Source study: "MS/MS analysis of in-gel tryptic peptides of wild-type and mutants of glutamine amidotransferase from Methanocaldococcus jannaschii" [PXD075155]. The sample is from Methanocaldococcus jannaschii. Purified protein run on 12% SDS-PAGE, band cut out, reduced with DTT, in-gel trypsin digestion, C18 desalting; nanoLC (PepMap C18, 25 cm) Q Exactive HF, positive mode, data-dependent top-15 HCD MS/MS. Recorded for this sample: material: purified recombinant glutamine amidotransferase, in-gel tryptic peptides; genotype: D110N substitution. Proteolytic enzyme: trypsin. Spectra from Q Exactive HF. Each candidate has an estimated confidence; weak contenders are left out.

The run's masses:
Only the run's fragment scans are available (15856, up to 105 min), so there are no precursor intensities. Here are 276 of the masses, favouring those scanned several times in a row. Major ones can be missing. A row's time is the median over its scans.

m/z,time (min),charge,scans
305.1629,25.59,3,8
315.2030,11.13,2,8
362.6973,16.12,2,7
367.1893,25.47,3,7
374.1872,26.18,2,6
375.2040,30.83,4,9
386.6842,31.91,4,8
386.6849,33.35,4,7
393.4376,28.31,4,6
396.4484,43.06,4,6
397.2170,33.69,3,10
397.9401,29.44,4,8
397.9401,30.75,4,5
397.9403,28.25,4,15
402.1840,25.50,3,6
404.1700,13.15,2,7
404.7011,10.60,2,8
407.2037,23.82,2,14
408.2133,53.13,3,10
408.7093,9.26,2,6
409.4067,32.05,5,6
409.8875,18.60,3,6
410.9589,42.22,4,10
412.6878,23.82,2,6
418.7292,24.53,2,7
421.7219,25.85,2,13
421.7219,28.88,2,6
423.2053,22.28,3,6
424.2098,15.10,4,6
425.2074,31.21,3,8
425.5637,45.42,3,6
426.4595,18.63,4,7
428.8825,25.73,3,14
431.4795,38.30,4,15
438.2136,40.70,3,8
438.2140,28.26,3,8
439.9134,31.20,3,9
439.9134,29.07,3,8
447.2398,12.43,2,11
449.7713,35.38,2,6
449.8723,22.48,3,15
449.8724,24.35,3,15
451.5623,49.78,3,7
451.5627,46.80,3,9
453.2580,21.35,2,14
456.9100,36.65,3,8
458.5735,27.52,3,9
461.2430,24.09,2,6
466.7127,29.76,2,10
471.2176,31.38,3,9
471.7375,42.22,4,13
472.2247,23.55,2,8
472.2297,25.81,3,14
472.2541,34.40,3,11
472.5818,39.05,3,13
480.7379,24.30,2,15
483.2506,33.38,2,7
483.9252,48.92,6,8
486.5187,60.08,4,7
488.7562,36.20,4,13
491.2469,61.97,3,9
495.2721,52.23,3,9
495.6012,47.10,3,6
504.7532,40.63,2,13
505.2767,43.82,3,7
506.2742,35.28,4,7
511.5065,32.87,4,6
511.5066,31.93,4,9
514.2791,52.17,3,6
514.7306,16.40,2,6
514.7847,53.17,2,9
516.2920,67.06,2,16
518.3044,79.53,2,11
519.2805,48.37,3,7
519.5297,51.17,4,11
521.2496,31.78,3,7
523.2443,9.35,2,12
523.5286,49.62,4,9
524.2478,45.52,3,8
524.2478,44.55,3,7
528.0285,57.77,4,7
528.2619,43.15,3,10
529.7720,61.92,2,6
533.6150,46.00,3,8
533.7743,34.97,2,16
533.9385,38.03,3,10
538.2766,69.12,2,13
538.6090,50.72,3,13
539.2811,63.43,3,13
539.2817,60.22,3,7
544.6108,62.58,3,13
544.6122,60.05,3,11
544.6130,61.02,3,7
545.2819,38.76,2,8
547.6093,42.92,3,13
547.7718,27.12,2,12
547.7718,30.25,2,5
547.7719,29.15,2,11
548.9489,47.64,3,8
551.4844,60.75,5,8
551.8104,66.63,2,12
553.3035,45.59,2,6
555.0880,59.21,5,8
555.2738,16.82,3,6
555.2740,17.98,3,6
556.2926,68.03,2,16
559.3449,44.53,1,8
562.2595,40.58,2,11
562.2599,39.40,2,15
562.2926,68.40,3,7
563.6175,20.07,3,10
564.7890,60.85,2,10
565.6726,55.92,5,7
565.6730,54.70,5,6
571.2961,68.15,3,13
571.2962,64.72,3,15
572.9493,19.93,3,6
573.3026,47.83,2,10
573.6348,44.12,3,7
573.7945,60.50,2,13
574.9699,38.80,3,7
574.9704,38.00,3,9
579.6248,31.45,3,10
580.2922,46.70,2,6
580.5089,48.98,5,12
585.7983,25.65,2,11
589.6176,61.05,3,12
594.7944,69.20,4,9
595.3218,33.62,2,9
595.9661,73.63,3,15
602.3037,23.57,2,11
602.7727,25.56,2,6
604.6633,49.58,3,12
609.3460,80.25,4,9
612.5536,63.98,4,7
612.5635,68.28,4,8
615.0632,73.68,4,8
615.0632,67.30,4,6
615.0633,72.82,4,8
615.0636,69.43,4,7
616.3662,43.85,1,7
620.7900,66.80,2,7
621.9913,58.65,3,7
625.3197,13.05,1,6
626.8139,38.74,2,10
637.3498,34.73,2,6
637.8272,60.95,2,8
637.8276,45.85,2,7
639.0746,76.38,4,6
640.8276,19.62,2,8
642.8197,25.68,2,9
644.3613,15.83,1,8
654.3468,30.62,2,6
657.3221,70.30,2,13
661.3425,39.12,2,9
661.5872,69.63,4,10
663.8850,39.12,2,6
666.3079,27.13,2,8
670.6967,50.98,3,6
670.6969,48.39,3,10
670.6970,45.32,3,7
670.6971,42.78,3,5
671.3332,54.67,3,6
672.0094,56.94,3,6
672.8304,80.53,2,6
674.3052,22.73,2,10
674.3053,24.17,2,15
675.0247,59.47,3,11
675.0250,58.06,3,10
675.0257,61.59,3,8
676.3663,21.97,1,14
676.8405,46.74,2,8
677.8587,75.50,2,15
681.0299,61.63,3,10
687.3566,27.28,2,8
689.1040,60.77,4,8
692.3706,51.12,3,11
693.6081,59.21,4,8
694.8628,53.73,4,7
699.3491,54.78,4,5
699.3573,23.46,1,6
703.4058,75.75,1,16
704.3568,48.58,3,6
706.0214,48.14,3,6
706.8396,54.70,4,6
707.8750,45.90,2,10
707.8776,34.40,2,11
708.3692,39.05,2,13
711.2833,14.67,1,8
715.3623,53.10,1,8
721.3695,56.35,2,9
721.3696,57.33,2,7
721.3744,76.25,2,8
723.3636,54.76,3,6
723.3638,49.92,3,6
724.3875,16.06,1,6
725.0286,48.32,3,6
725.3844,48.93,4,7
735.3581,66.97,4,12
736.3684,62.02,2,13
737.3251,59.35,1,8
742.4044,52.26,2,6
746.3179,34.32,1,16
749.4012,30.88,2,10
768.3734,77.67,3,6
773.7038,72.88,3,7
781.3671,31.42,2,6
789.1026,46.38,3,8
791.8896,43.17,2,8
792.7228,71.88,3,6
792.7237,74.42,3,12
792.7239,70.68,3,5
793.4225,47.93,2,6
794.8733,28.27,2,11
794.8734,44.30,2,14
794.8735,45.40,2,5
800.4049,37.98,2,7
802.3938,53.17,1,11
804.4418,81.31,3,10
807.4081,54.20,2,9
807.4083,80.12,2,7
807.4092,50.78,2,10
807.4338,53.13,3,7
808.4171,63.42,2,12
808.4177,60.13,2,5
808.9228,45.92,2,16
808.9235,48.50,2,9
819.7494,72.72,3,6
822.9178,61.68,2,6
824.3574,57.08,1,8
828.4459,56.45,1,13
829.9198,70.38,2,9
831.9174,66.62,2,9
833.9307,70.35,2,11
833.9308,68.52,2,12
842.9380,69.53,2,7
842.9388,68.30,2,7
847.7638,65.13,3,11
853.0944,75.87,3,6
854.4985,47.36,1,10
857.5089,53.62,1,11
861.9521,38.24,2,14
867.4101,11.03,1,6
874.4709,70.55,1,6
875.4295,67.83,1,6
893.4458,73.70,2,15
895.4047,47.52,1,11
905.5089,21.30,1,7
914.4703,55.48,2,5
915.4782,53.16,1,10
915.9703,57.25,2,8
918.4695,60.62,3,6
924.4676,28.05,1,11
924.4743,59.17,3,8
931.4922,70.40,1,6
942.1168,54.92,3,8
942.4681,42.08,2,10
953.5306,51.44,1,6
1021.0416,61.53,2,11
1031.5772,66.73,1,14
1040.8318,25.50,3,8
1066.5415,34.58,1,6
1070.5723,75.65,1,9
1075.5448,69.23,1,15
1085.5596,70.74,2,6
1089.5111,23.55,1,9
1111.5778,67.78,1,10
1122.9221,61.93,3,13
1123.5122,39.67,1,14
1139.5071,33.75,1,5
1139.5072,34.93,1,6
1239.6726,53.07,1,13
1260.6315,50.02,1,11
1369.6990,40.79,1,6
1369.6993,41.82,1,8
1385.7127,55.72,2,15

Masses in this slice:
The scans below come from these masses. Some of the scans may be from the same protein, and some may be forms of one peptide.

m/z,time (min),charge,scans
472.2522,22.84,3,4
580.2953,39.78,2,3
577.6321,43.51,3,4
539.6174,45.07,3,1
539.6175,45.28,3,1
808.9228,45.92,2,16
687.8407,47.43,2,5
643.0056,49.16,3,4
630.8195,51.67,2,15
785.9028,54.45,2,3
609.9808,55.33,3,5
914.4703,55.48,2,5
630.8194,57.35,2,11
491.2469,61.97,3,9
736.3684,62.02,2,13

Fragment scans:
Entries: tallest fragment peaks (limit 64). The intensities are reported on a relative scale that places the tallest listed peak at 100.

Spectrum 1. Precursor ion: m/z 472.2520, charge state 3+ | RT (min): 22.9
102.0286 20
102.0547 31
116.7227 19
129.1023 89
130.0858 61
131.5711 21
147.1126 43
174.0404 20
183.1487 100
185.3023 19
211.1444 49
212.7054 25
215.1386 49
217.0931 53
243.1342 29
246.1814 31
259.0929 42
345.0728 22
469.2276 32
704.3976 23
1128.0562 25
Identified fragments:
102.0547 → immonium E
129.1023 → y1-H2O
130.0858 → y1-NH3
147.1126 → y1
183.1487 → a2
211.1444 → b2
215.1386 → int. LE-CO
243.1342 → int. LE
246.1814 → y2
259.0929 → int. EE
469.2276 → b4
704.3976 → y6
Putative peptide: PLEEIESNKEVK
Certainty: probable

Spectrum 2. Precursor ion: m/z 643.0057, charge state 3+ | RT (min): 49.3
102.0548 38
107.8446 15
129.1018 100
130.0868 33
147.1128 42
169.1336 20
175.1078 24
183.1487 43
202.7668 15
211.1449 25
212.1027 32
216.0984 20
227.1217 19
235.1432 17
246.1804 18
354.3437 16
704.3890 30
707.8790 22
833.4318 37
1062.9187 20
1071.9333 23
Compared with scan 1, this peptide measures about 512.26 Da heavier. Recurring here: that scan's y1, y2 and y6.
Identified fragments:
102.0548 → immonium E
129.1018 → y1-H2O
130.0868 → y1-NH3
147.1128 → y1
169.1336 → a2
246.1804 → y2
704.3890 → y6
707.8790 → y12++
833.4318 → y7
Putative peptide: VPNTTPLEEIESNKEVK
Certainty: probable

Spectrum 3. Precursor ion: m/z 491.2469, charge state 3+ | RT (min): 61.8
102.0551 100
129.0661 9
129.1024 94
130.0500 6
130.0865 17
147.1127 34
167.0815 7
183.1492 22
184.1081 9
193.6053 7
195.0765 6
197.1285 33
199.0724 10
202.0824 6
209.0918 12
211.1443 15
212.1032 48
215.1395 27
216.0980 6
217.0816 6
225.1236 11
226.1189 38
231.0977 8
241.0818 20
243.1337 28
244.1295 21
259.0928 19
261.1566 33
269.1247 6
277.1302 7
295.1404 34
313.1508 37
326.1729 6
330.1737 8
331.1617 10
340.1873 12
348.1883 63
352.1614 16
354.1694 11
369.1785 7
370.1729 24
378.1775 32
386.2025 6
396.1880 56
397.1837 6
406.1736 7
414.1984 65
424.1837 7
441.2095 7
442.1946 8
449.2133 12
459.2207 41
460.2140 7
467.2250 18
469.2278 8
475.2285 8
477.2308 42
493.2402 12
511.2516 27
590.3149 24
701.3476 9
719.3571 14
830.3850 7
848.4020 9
Identified fragments:
102.0551 → immonium E
129.1024 → y1-H2O
130.0865 → y1-NH3
147.1127 → y1
183.1492 → int. PL-CO
184.1081 → a2
195.0765 → b2-NH3
199.0724 → int. ES-H2O
202.0824 → int. SN
211.1443 → int. PL
212.1032 → b2
215.1395 → int. LE-CO
216.0980 → int. NT
217.0816 → int. ES
225.1236 → int. LE-H2O
231.0977 → int. EE-CO
241.0818 → int. EE-H2O
243.1337 → int. LE
244.1295 → y2-NH3
259.0928 → int. EE
261.1566 → y2
295.1404 → b3-H2O
313.1508 → b3
330.1737 → y3-H2O
331.1617 → y3-NH3
340.1873 → int. PLE
348.1883 → y3
386.2025 → a4
396.1880 → b4-H2O
414.1984 → b4
459.2207 → y4-H2O
469.2278 → int. PLEE
477.2308 → y4
493.2402 → b5-H2O
511.2516 → b5
590.3149 → y5
701.3476 → y6-H2O
719.3571 → y6
830.3850 → y7-H2O
848.4020 → y7
Putative peptide: PNTTPLEEIESNK
Certainty: secure

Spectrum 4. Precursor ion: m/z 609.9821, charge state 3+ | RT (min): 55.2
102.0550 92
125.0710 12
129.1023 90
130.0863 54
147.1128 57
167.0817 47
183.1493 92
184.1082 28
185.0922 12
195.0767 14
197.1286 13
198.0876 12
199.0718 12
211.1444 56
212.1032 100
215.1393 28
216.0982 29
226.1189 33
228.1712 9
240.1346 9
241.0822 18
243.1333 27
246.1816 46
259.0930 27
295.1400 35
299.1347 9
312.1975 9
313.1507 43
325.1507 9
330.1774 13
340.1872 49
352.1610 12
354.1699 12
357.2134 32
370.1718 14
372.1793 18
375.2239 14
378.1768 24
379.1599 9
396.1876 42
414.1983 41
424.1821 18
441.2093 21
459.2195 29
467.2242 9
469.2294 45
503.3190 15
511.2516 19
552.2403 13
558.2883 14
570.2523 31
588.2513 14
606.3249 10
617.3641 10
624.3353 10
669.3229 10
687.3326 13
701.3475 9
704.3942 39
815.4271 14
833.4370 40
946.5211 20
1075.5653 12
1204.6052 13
Relative to scan 2, the neutral mass is about 99.07 Da lighter. The peaks in common include that scan's y1, y2, y6 and y7.
Identified fragments:
102.0550 → immonium E
129.1023 → y1-H2O
130.0863 → y1-NH3
147.1128 → y1
183.1493 → int. PL-CO
184.1082 → a2
195.0767 → b2-NH3
198.0876 → int. NT-H2O
211.1444 → int. PL
212.1032 → b2
215.1393 → int. LE-CO
216.0982 → int. NT
228.1712 → y2-H2O
241.0822 → int. EE-H2O
243.1333 → int. LE
246.1816 → y2
259.0930 → int. EE
295.1400 → b3-H2O
313.1507 → b3
330.1774 → int. SNK
340.1872 → int. PLE
357.2134 → y3-H2O
372.1793 → int. LEE
375.2239 → y3
396.1876 → b4-H2O
414.1983 → b4
459.2195 → int. ESNK
469.2294 → int. PLEE
503.3190 → y4
511.2516 → b5
606.3249 → b6-H2O
617.3641 → y5
624.3353 → b6
704.3942 → y6
815.4271 → y7-H2O
833.4370 → y7
946.5211 → y8
1075.5653 → y9
1204.6052 → y10
Putative peptide: PNTTPLEEIESNKEVK
Certainty: secure

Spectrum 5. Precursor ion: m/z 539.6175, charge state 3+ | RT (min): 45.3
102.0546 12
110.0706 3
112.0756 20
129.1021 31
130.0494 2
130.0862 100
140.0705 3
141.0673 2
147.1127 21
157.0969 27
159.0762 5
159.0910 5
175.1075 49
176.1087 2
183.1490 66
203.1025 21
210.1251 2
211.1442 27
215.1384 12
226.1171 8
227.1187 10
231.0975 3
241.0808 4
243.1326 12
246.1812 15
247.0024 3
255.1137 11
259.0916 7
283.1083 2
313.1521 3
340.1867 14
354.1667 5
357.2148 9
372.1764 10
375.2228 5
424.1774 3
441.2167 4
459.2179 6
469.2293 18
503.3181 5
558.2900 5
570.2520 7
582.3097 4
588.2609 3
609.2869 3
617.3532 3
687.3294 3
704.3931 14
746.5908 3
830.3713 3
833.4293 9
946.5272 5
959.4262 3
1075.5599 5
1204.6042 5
Against scan 1, the neutral mass is about 202.10 Da heavier. Shared peaks include scan 1's y1, y2 and y6.
Identified fragments:
102.0546 → immonium E
129.1021 → y1-H2O
130.0862 → y1-NH3
147.1127 → y1
175.1075 → a2
176.1087 → a2 isotope
183.1490 → int. PL-CO
203.1025 → b2
211.1442 → int. PL
215.1384 → int. LE-CO
231.0975 → int. EE-CO
241.0808 → int. EE-H2O
243.1326 → int. LE
246.1812 → y2
259.0916 → int. EE
340.1867 → int. PLE
354.1667 → int. LEE-H2O
357.2148 → y3-H2O
372.1764 → int. LEE
375.2228 → y3
459.2179 → int. ESNK
469.2293 → int. PLEE
503.3181 → y4
582.3097 → int. PLEEI
704.3931 → y6
833.4293 → y7
946.5272 → y8
1075.5599 → y9
1204.6042 → y10
Putative peptide: TTPLEEIESNKEVK
Certainty: secure

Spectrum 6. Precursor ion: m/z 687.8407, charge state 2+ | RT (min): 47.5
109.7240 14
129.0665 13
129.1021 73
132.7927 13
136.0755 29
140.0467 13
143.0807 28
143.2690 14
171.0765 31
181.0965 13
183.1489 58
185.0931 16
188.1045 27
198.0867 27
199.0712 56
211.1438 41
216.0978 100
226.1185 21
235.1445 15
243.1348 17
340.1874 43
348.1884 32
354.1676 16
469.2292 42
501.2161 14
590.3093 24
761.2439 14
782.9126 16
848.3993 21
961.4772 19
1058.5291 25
Relative to scan 3, the neutral mass is about 97.05 Da lighter. The peaks in common include scan 3's y3, y5 and y7. Shifted by that mass: that scan's b3 to 216.0978 (b2 here).
Identified fragments:
129.1021 → y1-H2O
188.1045 → a2
198.0867 → b2-H2O
199.0712 → b2-NH3
216.0978 → b2
340.1874 → int. PLE
348.1884 → y3
469.2292 → int. PLEE
501.2161 → int. EEIE
590.3093 → y5
848.3993 → y7
961.4772 → y8
1058.5291 → y9
Putative peptide: NTTPLEEIESNK
Certainty: secure

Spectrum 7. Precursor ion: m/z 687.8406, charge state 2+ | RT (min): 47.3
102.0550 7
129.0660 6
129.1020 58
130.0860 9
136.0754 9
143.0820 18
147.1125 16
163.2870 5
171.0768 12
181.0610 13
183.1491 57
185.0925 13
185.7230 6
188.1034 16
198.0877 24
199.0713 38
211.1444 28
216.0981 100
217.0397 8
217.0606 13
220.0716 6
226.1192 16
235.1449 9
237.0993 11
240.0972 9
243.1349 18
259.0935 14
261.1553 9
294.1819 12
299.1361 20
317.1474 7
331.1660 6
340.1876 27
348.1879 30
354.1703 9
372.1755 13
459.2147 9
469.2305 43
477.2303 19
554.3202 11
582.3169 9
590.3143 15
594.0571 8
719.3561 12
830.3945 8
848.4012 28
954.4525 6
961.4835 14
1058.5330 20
The same precursor as scan 6 and at about the same time. The peaks in common include scan 6's b2, y3, y5, y7, y8 and y9.
Identified fragments:
102.0550 → immonium E
129.1020 → y1-H2O
130.0860 → y1-NH3
147.1125 → y1
183.1491 → int. PL-CO
188.1034 → a2
198.0877 → b2-H2O
199.0713 → b2-NH3
211.1444 → int. PL
216.0981 → b2
243.1349 → int. LE
259.0935 → int. EE
261.1553 → y2
299.1361 → b3-H2O
317.1474 → b3
340.1876 → int. PLE
348.1879 → y3
372.1755 → int. LEE
459.2147 → y4-H2O
469.2305 → int. PLEE
477.2303 → y4
582.3169 → int. PLEEI
590.3143 → y5
719.3561 → y6
830.3945 → y7-H2O
848.4012 → y7
961.4835 → y8
1058.5330 → y9
Putative peptide: NTTPLEEIESNK
Certainty: secure

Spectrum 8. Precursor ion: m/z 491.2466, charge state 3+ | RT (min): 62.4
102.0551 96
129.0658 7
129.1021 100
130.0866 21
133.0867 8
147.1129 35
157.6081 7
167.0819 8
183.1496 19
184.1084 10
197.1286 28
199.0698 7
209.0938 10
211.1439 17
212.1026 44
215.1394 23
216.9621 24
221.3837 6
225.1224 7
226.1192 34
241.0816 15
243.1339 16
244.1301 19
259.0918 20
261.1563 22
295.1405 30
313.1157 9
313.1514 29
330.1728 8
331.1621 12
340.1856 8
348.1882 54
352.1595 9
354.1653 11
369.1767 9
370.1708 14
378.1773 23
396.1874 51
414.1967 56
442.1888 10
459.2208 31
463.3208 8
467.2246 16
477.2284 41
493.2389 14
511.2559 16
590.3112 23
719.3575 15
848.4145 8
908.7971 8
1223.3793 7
Same precursor as scan 3. Shared peaks include that scan's b5, y1, y2, y3, y4, y5, y6 and y7.
Identified fragments:
102.0551 → immonium E
129.1021 → y1-H2O
130.0866 → y1-NH3
147.1129 → y1
183.1496 → int. PL-CO
184.1084 → a2
211.1439 → int. PL
212.1026 → b2
215.1394 → int. LE-CO
225.1224 → int. LE-H2O
241.0816 → int. EE-H2O
243.1339 → int. LE
244.1301 → y2-NH3
259.0918 → int. EE
261.1563 → y2
295.1405 → b3-H2O
313.1514 → b3
330.1728 → y3-H2O
331.1621 → y3-NH3
340.1856 → int. PLE
348.1882 → y3
396.1874 → b4-H2O
414.1967 → b4
459.2208 → y4-H2O
477.2284 → y4
493.2389 → b5-H2O
511.2559 → b5
590.3112 → y5
719.3575 → y6
848.4145 → y7
Putative peptide: PNTTPLEEIESNK
Certainty: secure

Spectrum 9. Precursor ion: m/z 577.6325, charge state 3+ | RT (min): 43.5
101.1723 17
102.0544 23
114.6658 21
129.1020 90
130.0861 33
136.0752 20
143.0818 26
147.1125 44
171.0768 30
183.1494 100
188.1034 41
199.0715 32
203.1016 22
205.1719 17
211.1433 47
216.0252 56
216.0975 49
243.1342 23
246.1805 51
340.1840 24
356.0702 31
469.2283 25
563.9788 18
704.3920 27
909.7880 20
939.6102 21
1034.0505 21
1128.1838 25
Compared with scan 4, the neutral mass is about 97.05 Da lighter. Shared peaks include scan 4's y1, y2 and y6. Moved by the same mass: that scan's b3 to 216.0975 (b2 here).
Identified fragments:
102.0544 → immonium E
129.1020 → y1-H2O
130.0861 → y1-NH3
147.1125 → y1
188.1034 → a2
199.0715 → b2-NH3
216.0975 → b2
246.1805 → y2
340.1840 → int. PLE
469.2283 → int. PLEE
704.3920 → y6
Putative peptide: NTTPLEEIESNKEVK
Certainty: probable

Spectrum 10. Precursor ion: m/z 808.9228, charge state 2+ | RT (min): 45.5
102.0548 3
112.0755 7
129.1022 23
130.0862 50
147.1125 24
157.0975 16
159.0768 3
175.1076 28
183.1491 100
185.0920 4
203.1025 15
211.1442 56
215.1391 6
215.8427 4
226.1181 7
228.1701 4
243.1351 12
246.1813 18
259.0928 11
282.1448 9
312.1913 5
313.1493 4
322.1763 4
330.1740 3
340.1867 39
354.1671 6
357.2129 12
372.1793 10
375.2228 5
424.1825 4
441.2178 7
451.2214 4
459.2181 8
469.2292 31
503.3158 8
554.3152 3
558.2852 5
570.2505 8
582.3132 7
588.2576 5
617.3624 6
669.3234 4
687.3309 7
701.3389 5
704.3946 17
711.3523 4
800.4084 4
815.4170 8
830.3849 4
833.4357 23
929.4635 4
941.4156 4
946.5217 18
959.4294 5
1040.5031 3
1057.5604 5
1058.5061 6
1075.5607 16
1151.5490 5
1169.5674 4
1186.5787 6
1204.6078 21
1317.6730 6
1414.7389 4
The same neutral mass as scan 5, at another charge and at about the same time. The peaks in common include that scan's y2, y3, y4, y6, y7, y8, y9 and y10.
Identified fragments:
102.0548 → immonium E
129.1022 → y1-H2O
130.0862 → y1-NH3
147.1125 → y1
175.1076 → a2
183.1491 → int. PL-CO
185.0920 → b2-H2O
203.1025 → b2
211.1442 → int. PL
215.1391 → int. LE-CO
228.1701 → y2-H2O
243.1351 → int. LE
246.1813 → y2
259.0928 → int. EE
282.1448 → b3-H2O
312.1913 → int. TPL
322.1763 → int. PLE-H2O
330.1740 → int. SNK
340.1867 → int. PLE
354.1671 → int. LEE-H2O
357.2129 → y3-H2O
372.1793 → int. LEE
375.2228 → y3
459.2181 → int. ESNK
469.2292 → int. PLEE
503.3158 → y4
582.3132 → int. PLEEI
617.3624 → y5
704.3946 → y6
711.3523 → int. PLEEIE
800.4084 → prec-NH3++
815.4170 → y7-H2O
833.4357 → y7
946.5217 → y8
1057.5604 → y9-H2O
1075.5607 → y9
1204.6078 → y10
1317.6730 → y11
1414.7389 → y12
Putative peptide: TTPLEEIESNKEVK
Certainty: secure

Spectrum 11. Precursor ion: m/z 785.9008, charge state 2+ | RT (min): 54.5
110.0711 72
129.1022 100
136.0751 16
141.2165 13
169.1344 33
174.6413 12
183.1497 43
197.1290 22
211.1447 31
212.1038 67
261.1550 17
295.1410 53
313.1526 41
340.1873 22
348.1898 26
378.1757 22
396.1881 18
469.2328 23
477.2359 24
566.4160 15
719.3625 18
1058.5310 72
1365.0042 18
Relative to scan 3, the neutral mass is about 99.07 Da heavier. The peaks in common include scan 3's y2, y3, y4 and y6.
Identified fragments:
129.1022 → y1-H2O
169.1344 → a2
197.1290 → b2
261.1550 → y2
295.1410 → int. PNT-H2O
313.1526 → int. PNT
340.1873 → int. PLE
348.1898 → y3
469.2328 → int. PLEE
477.2359 → y4
719.3625 → y6
1058.5310 → y9
Putative peptide: VPNTTPLEEIESNK
Certainty: probable

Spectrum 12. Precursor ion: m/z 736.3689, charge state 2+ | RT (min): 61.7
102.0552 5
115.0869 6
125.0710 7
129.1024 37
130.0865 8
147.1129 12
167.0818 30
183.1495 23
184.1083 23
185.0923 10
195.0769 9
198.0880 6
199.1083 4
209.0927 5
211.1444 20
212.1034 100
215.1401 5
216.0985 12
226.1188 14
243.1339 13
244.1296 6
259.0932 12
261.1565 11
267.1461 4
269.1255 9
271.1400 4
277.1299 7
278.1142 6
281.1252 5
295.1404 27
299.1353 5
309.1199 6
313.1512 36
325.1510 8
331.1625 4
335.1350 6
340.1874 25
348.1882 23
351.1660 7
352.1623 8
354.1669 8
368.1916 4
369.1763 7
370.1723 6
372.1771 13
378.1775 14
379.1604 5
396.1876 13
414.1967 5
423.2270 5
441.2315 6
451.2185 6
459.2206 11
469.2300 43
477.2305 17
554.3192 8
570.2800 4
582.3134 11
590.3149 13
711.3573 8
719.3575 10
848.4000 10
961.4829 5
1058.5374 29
The same neutral mass as scan 3, in a different charge state and at about the same time. Shared peaks include scan 3's b4, y1, y2, y3, y4, y5, y6 and y7.
Identified fragments:
102.0552 → immonium E
129.1024 → y1-H2O
130.0865 → y1-NH3
147.1129 → y1
183.1495 → int. PL-CO
184.1083 → a2
195.0769 → b2-NH3
198.0880 → int. NT-H2O
199.1083 → int. TP
211.1444 → int. PL
212.1034 → b2
215.1401 → int. LE-CO
216.0985 → int. NT
243.1339 → int. LE
244.1296 → y2-NH3
259.0932 → int. EE
261.1565 → y2
295.1404 → b3-H2O
313.1512 → b3
331.1625 → y3-NH3
340.1874 → int. PLE
348.1882 → y3
354.1669 → int. LEE-H2O
372.1771 → int. LEE
396.1876 → b4-H2O
414.1967 → b4
441.2315 → int. TPLE
459.2206 → y4-H2O
469.2300 → int. PLEE
477.2305 → y4
582.3134 → int. PLEEI
590.3149 → y5
711.3573 → int. PLEEIE
719.3575 → y6
848.4000 → y7
961.4829 → y8
1058.5374 → y9
Putative peptide: PNTTPLEEIESNK
Certainty: secure

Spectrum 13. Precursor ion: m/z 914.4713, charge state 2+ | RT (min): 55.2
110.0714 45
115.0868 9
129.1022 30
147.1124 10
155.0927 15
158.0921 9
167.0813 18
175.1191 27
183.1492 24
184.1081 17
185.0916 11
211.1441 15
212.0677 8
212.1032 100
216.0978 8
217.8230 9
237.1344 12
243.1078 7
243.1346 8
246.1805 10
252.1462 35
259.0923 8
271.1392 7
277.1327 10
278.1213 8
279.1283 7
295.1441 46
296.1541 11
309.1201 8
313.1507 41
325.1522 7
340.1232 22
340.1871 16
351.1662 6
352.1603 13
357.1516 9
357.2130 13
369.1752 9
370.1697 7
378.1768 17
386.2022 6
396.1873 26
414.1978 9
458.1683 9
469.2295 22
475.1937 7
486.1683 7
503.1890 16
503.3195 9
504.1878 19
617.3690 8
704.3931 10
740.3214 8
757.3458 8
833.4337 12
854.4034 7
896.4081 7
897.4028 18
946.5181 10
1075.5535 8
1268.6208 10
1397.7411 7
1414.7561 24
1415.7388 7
The same neutral mass as scan 4, at another charge and at about the same time. Recurring here: scan 4's y1, y2, y4, y5, y6, y7, y8 and y9.
Identified fragments:
129.1022 → y1-H2O
147.1124 → y1
184.1081 → a2
212.1032 → b2
246.1805 → y2
295.1441 → b3-H2O
313.1507 → b3
340.1871 → int. PLE
357.2130 → y3-H2O
386.2022 → a4
396.1873 → b4-H2O
414.1978 → b4
469.2295 → int. PLEE
503.3195 → y4
617.3690 → y5
704.3931 → y6
833.4337 → y7
946.5181 → y8
1075.5535 → y9
1414.7561 → y12
Putative peptide: PNTTPLEEIESNKEVK
Certainty: secure

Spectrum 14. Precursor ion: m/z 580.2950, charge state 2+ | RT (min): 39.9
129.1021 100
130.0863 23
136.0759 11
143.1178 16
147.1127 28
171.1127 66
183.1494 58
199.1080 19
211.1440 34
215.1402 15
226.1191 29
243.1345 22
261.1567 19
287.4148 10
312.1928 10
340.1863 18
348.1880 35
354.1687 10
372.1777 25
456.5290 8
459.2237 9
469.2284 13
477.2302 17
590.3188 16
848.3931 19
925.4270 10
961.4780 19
Relative to scan 7, the neutral mass is about 215.09 Da lighter. Recurring here: scan 7's y1, y2, y3, y4, y5, y7 and y8.
Identified fragments:
129.1021 → y1-H2O
130.0863 → y1-NH3
147.1127 → y1
171.1127 → a2
183.1494 → int. PL-CO
199.1080 → b2
211.1440 → int. PL
215.1402 → int. LE-CO
243.1345 → int. LE
261.1567 → y2
312.1928 → b3
340.1863 → int. PLE
348.1880 → y3
354.1687 → int. LEE-H2O
372.1777 → int. LEE
459.2237 → y4-H2O
469.2284 → int. PLEE
477.2302 → y4
590.3188 → y5
848.3931 → y7
961.4780 → y8
Putative peptide: TPLEEIESNK
Certainty: secure

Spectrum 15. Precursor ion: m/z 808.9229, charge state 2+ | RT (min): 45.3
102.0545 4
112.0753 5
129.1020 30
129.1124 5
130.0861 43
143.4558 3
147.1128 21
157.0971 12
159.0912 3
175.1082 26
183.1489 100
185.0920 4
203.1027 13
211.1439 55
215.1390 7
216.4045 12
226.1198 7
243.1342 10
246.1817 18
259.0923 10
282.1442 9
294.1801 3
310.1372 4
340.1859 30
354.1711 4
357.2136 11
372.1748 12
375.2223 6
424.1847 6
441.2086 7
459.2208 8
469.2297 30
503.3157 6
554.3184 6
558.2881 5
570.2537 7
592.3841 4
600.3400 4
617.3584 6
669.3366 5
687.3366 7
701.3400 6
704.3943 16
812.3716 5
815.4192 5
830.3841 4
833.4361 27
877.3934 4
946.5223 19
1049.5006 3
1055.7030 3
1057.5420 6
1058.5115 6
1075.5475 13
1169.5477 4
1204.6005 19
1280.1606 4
Same precursor as scan 10 and at about the same time. Shared peaks include scan 10's y3, y4, y5, y6, y7, y8, y9 and y10.
Identified fragments:
102.0545 → immonium E
129.1020 → y1-H2O
130.0861 → y1-NH3
147.1128 → y1
175.1082 → a2
185.0920 → b2-H2O
203.1027 → b2
246.1817 → y2
282.1442 → b3-H2O
340.1859 → int. PLE
357.2136 → y3-H2O
372.1748 → int. LEE
375.2223 → y3
459.2208 → int. ESNK
469.2297 → int. PLEE
503.3157 → y4
600.3400 → y5-NH3
617.3584 → y5
704.3943 → y6
815.4192 → y7-H2O
833.4361 → y7
946.5223 → y8
1057.5420 → y9-H2O
1075.5475 → y9
1204.6005 → y10
Putative peptide: TTPLEEIESNKEVK
Certainty: secure

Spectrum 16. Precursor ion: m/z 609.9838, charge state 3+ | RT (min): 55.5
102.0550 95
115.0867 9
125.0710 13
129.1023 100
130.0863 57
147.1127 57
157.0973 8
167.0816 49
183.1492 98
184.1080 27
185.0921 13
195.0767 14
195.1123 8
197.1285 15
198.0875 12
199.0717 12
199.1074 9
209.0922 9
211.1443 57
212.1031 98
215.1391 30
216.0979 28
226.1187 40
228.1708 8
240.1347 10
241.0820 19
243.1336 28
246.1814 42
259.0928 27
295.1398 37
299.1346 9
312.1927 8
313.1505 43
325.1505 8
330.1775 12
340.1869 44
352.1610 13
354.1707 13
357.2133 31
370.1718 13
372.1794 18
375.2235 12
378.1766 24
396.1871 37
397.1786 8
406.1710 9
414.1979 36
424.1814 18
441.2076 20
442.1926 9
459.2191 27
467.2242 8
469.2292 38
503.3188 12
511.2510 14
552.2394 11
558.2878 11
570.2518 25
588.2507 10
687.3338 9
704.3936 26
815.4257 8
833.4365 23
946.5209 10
The same neutral mass as scan 13, at another charge and at about the same time. Recurring here: that scan's b3, b4, y1, y2, y4, y6, y7 and y8.
Identified fragments:
102.0550 → immonium E
129.1023 → y1-H2O
130.0863 → y1-NH3
147.1127 → y1
184.1080 → a2
195.0767 → b2-NH3
212.1031 → b2
228.1708 → y2-H2O
246.1814 → y2
295.1398 → b3-H2O
312.1927 → int. TPL
313.1505 → b3
330.1775 → int. SNK
340.1869 → int. PLE
357.2133 → y3-H2O
372.1794 → int. LEE
375.2235 → y3
396.1871 → b4-H2O
414.1979 → b4
459.2191 → int. ESNK
469.2292 → int. PLEE
503.3188 → y4
511.2510 → b5
704.3936 → y6
815.4257 → y7-H2O
833.4365 → y7
946.5209 → y8
Putative peptide: PNTTPLEEIESNKEVK
Certainty: secure

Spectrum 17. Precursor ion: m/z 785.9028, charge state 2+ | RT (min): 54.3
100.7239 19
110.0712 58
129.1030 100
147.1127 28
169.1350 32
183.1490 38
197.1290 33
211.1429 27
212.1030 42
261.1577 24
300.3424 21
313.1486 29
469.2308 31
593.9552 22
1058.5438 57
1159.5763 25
Same precursor as scan 11 and at about the same time. The peaks in common include scan 11's b2, y2 and y9.
Identified fragments:
129.1030 → y1-H2O
147.1127 → y1
169.1350 → a2
197.1290 → b2
261.1577 → y2
469.2308 → int. PLEE
1058.5438 → y9
1159.5763 → y10
Putative peptide: VPNTTPLEEIESNK
Certainty: probable

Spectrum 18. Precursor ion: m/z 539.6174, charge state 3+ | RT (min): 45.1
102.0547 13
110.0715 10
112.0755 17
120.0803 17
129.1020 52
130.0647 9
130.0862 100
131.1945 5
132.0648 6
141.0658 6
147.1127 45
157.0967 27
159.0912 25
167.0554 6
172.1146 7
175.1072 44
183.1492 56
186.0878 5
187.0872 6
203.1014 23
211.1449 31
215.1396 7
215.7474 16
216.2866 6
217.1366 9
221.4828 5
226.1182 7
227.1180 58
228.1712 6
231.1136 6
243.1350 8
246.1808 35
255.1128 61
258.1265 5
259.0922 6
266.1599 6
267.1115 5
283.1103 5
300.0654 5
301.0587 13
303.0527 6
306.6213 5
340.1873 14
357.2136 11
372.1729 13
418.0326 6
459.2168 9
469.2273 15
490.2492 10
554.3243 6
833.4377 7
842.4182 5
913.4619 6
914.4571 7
The same precursor as scan 5 and at about the same time. The peaks in common include scan 5's b2, y1, y2 and y7.
Identified fragments:
102.0547 → immonium E
129.1020 → y1-H2O
130.0862 → y1-NH3
147.1127 → y1
175.1072 → a2
203.1014 → b2
228.1712 → y2-H2O
246.1808 → y2
340.1873 → int. PLE
357.2136 → y3-H2O
459.2168 → int. ESNK
469.2273 → int. PLEE
833.4377 → y7
913.4619 → b8
914.4571 → b8 isotope
Putative peptide: TTPLEEIESNKEVK
Certainty: probable

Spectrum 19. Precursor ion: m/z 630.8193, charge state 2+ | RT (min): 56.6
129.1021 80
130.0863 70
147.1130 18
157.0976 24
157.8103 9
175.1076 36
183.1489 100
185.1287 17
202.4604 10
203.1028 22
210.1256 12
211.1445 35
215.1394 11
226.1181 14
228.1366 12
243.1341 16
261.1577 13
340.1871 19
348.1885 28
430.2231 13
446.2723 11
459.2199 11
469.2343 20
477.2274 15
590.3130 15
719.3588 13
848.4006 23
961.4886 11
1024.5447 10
Against scan 14, this peptide measures about 101.05 Da heavier. Shared peaks include scan 14's y1, y2, y3, y4, y5, y7 and y8.
Identified fragments:
129.1021 → y1-H2O
130.0863 → y1-NH3
147.1130 → y1
175.1076 → a2
183.1489 → int. PL-CO
203.1028 → b2
211.1445 → int. PL
215.1394 → int. LE-CO
243.1341 → int. LE
261.1577 → y2
340.1871 → int. PLE
348.1885 → y3
459.2199 → y4-H2O
477.2274 → y4
590.3130 → y5
719.3588 → y6
848.4006 → y7
961.4886 → y8
Putative peptide: TTPLEEIESNK
Certainty: secure

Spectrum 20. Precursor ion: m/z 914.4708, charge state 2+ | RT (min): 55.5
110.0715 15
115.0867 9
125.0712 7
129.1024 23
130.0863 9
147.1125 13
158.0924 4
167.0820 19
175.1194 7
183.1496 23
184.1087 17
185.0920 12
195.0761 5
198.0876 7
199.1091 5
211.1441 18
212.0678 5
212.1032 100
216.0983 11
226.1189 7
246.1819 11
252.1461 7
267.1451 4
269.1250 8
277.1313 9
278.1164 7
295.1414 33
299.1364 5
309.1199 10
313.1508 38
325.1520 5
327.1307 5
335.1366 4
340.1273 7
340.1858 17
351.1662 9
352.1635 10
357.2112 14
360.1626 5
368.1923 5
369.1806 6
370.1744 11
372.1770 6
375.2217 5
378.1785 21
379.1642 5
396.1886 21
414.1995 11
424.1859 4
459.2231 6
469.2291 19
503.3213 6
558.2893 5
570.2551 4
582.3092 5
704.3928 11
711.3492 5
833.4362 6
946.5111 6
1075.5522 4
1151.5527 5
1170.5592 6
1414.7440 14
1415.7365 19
Same precursor as scan 13 and at about the same time. Shared peaks include that scan's y1, y2, y4, y6, y7, y8, y9 and y12.
Identified fragments:
129.1024 → y1-H2O
130.0863 → y1-NH3
147.1125 → y1
183.1496 → int. PL-CO
184.1087 → a2
195.0761 → b2-NH3
198.0876 → int. NT-H2O
199.1091 → int. TP
211.1441 → int. PL
212.1032 → b2
216.0983 → int. NT
246.1819 → y2
295.1414 → b3-H2O
313.1508 → b3
340.1858 → int. PLE
357.2112 → y3-H2O
372.1770 → int. LEE
375.2217 → y3
396.1886 → b4-H2O
414.1995 → b4
459.2231 → int. ESNK
469.2291 → int. PLEE
503.3213 → y4
582.3092 → int. PLEEI
704.3928 → y6
833.4362 → y7
946.5111 → y8
1075.5522 → y9
1414.7440 → y12
1415.7365 → y12 isotope
Putative peptide: PNTTPLEEIESNKEVK
Certainty: secure

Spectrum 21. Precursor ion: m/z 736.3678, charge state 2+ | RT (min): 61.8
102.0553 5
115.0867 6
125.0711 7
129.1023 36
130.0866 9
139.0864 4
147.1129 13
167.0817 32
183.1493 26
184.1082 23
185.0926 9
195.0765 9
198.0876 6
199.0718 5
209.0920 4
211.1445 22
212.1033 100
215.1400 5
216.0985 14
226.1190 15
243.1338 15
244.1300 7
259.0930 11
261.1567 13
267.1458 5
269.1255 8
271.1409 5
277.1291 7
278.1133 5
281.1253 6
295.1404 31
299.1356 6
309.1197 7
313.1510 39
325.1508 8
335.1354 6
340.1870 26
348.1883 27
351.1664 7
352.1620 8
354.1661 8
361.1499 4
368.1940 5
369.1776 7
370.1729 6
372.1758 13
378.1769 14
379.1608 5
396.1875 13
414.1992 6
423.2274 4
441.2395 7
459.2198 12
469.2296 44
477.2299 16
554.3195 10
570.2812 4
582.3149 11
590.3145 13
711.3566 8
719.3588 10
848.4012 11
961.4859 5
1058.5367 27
Same neutral mass as scan 3, at another charge and at about the same time. Recurring here: that scan's b4, y1, y2, y3, y4, y5, y6 and y7.
Identified fragments:
102.0553 → immonium E
129.1023 → y1-H2O
130.0866 → y1-NH3
147.1129 → y1
183.1493 → int. PL-CO
184.1082 → a2
195.0765 → b2-NH3
198.0876 → int. NT-H2O
211.1445 → int. PL
212.1033 → b2
215.1400 → int. LE-CO
216.0985 → int. NT
243.1338 → int. LE
244.1300 → y2-NH3
259.0930 → int. EE
261.1567 → y2
295.1404 → b3-H2O
313.1510 → b3
340.1870 → int. PLE
348.1883 → y3
354.1661 → int. LEE-H2O
372.1758 → int. LEE
396.1875 → b4-H2O
414.1992 → b4
459.2198 → y4-H2O
469.2296 → int. PLEE
477.2299 → y4
582.3149 → int. PLEEI
590.3145 → y5
711.3566 → int. PLEEIE
719.3588 → y6
848.4012 → y7
961.4859 → y8
1058.5367 → y9
Putative peptide: PNTTPLEEIESNK
Certainty: secure

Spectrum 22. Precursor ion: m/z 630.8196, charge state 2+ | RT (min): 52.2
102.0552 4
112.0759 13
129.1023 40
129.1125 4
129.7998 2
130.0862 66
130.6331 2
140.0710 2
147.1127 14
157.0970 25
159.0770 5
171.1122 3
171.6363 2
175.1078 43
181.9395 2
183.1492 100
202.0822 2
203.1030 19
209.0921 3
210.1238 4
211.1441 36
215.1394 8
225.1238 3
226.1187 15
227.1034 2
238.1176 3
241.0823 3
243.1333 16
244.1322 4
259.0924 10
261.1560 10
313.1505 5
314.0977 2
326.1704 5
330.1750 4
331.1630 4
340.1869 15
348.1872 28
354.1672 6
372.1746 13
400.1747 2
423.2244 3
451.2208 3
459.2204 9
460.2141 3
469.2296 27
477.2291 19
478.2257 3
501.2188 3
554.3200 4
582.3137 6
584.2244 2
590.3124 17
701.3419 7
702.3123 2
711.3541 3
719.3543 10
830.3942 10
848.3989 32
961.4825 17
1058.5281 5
The same precursor as scan 19, but 4 min earlier. Shared peaks include scan 19's y1, y2, y3, y4, y5, y6, y7 and y8.
Identified fragments:
102.0552 → immonium E
129.1023 → y1-H2O
130.0862 → y1-NH3
147.1127 → y1
175.1078 → a2
183.1492 → int. PL-CO
202.0822 → int. SN
203.1030 → b2
211.1441 → int. PL
215.1394 → int. LE-CO
225.1238 → int. LE-H2O
241.0823 → int. EE-H2O
243.1333 → int. LE
244.1322 → y2-NH3
259.0924 → int. EE
261.1560 → y2
330.1750 → y3-H2O
331.1630 → y3-NH3
340.1869 → int. PLE
348.1872 → y3
354.1672 → int. LEE-H2O
372.1746 → int. LEE
459.2204 → y4-H2O
469.2296 → int. PLEE
477.2291 → y4
501.2188 → int. EEIE
582.3137 → int. PLEEI
590.3124 → y5
701.3419 → y6-H2O
711.3541 → int. PLEEIE
719.3543 → y6
830.3942 → y7-H2O
848.3989 → y7
961.4825 → y8
1058.5281 → y9
Putative peptide: TTPLEEIESNK
Certainty: secure

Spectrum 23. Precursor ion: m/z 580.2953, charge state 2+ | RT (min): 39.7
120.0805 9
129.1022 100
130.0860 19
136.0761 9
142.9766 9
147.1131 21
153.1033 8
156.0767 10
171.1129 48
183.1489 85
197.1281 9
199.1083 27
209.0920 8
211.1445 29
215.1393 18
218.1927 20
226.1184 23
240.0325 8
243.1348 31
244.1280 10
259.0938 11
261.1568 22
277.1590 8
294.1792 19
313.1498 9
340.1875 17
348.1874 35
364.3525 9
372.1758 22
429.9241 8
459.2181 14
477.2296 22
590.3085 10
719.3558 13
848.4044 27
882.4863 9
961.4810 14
Same precursor as scan 14 and at about the same time. Recurring here: scan 14's b2, y1, y2, y3, y4, y5, y7 and y8.
Identified fragments:
129.1022 → y1-H2O
130.0860 → y1-NH3
147.1131 → y1
171.1129 → a2
199.1083 → b2
244.1280 → y2-NH3
261.1568 → y2
294.1792 → b3-H2O
340.1875 → int. PLE
348.1874 → y3
372.1758 → int. LEE
459.2181 → y4-H2O
477.2296 → y4
590.3085 → y5
719.3558 → y6
848.4044 → y7
961.4810 → y8
Putative peptide: TPLEEIESNK
Certainty: secure

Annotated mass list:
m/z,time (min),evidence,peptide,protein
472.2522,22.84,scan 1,PLEEIESNKEVK,guaAA
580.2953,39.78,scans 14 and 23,TPLEEIESNK,guaAA
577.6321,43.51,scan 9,NTTPLEEIESNKEVK,guaAA
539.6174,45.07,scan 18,TTPLEEIESNKEVK,guaAA
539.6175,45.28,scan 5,TTPLEEIESNKEVK,guaAA
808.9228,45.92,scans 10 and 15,TTPLEEIESNKEVK,guaAA
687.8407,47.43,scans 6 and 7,NTTPLEEIESNK,guaAA
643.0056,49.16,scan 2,VPNTTPLEEIESNKEVK,guaAA
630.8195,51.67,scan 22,TTPLEEIESNK,guaAA
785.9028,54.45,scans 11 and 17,VPNTTPLEEIESNK,guaAA
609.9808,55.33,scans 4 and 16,PNTTPLEEIESNKEVK,guaAA
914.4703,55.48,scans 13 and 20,PNTTPLEEIESNKEVK,guaAA
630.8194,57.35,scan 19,TTPLEEIESNK,guaAA
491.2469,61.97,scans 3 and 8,PNTTPLEEIESNK,guaAA
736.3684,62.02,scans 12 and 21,PNTTPLEEIESNK,guaAA

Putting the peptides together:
- Scans 1, 2, 3, 4, 5, 6, 7, 8, 9, 10, 11, 12, 13, 14, 15, 16, 17, 18, 19, 20, 21, 22 and 23: 10 peptides of GMP synthase [glutamine-hydrolyzing] subunit A (guaAA, Q58970). These scans cover residues 29-45 of its 188 residues.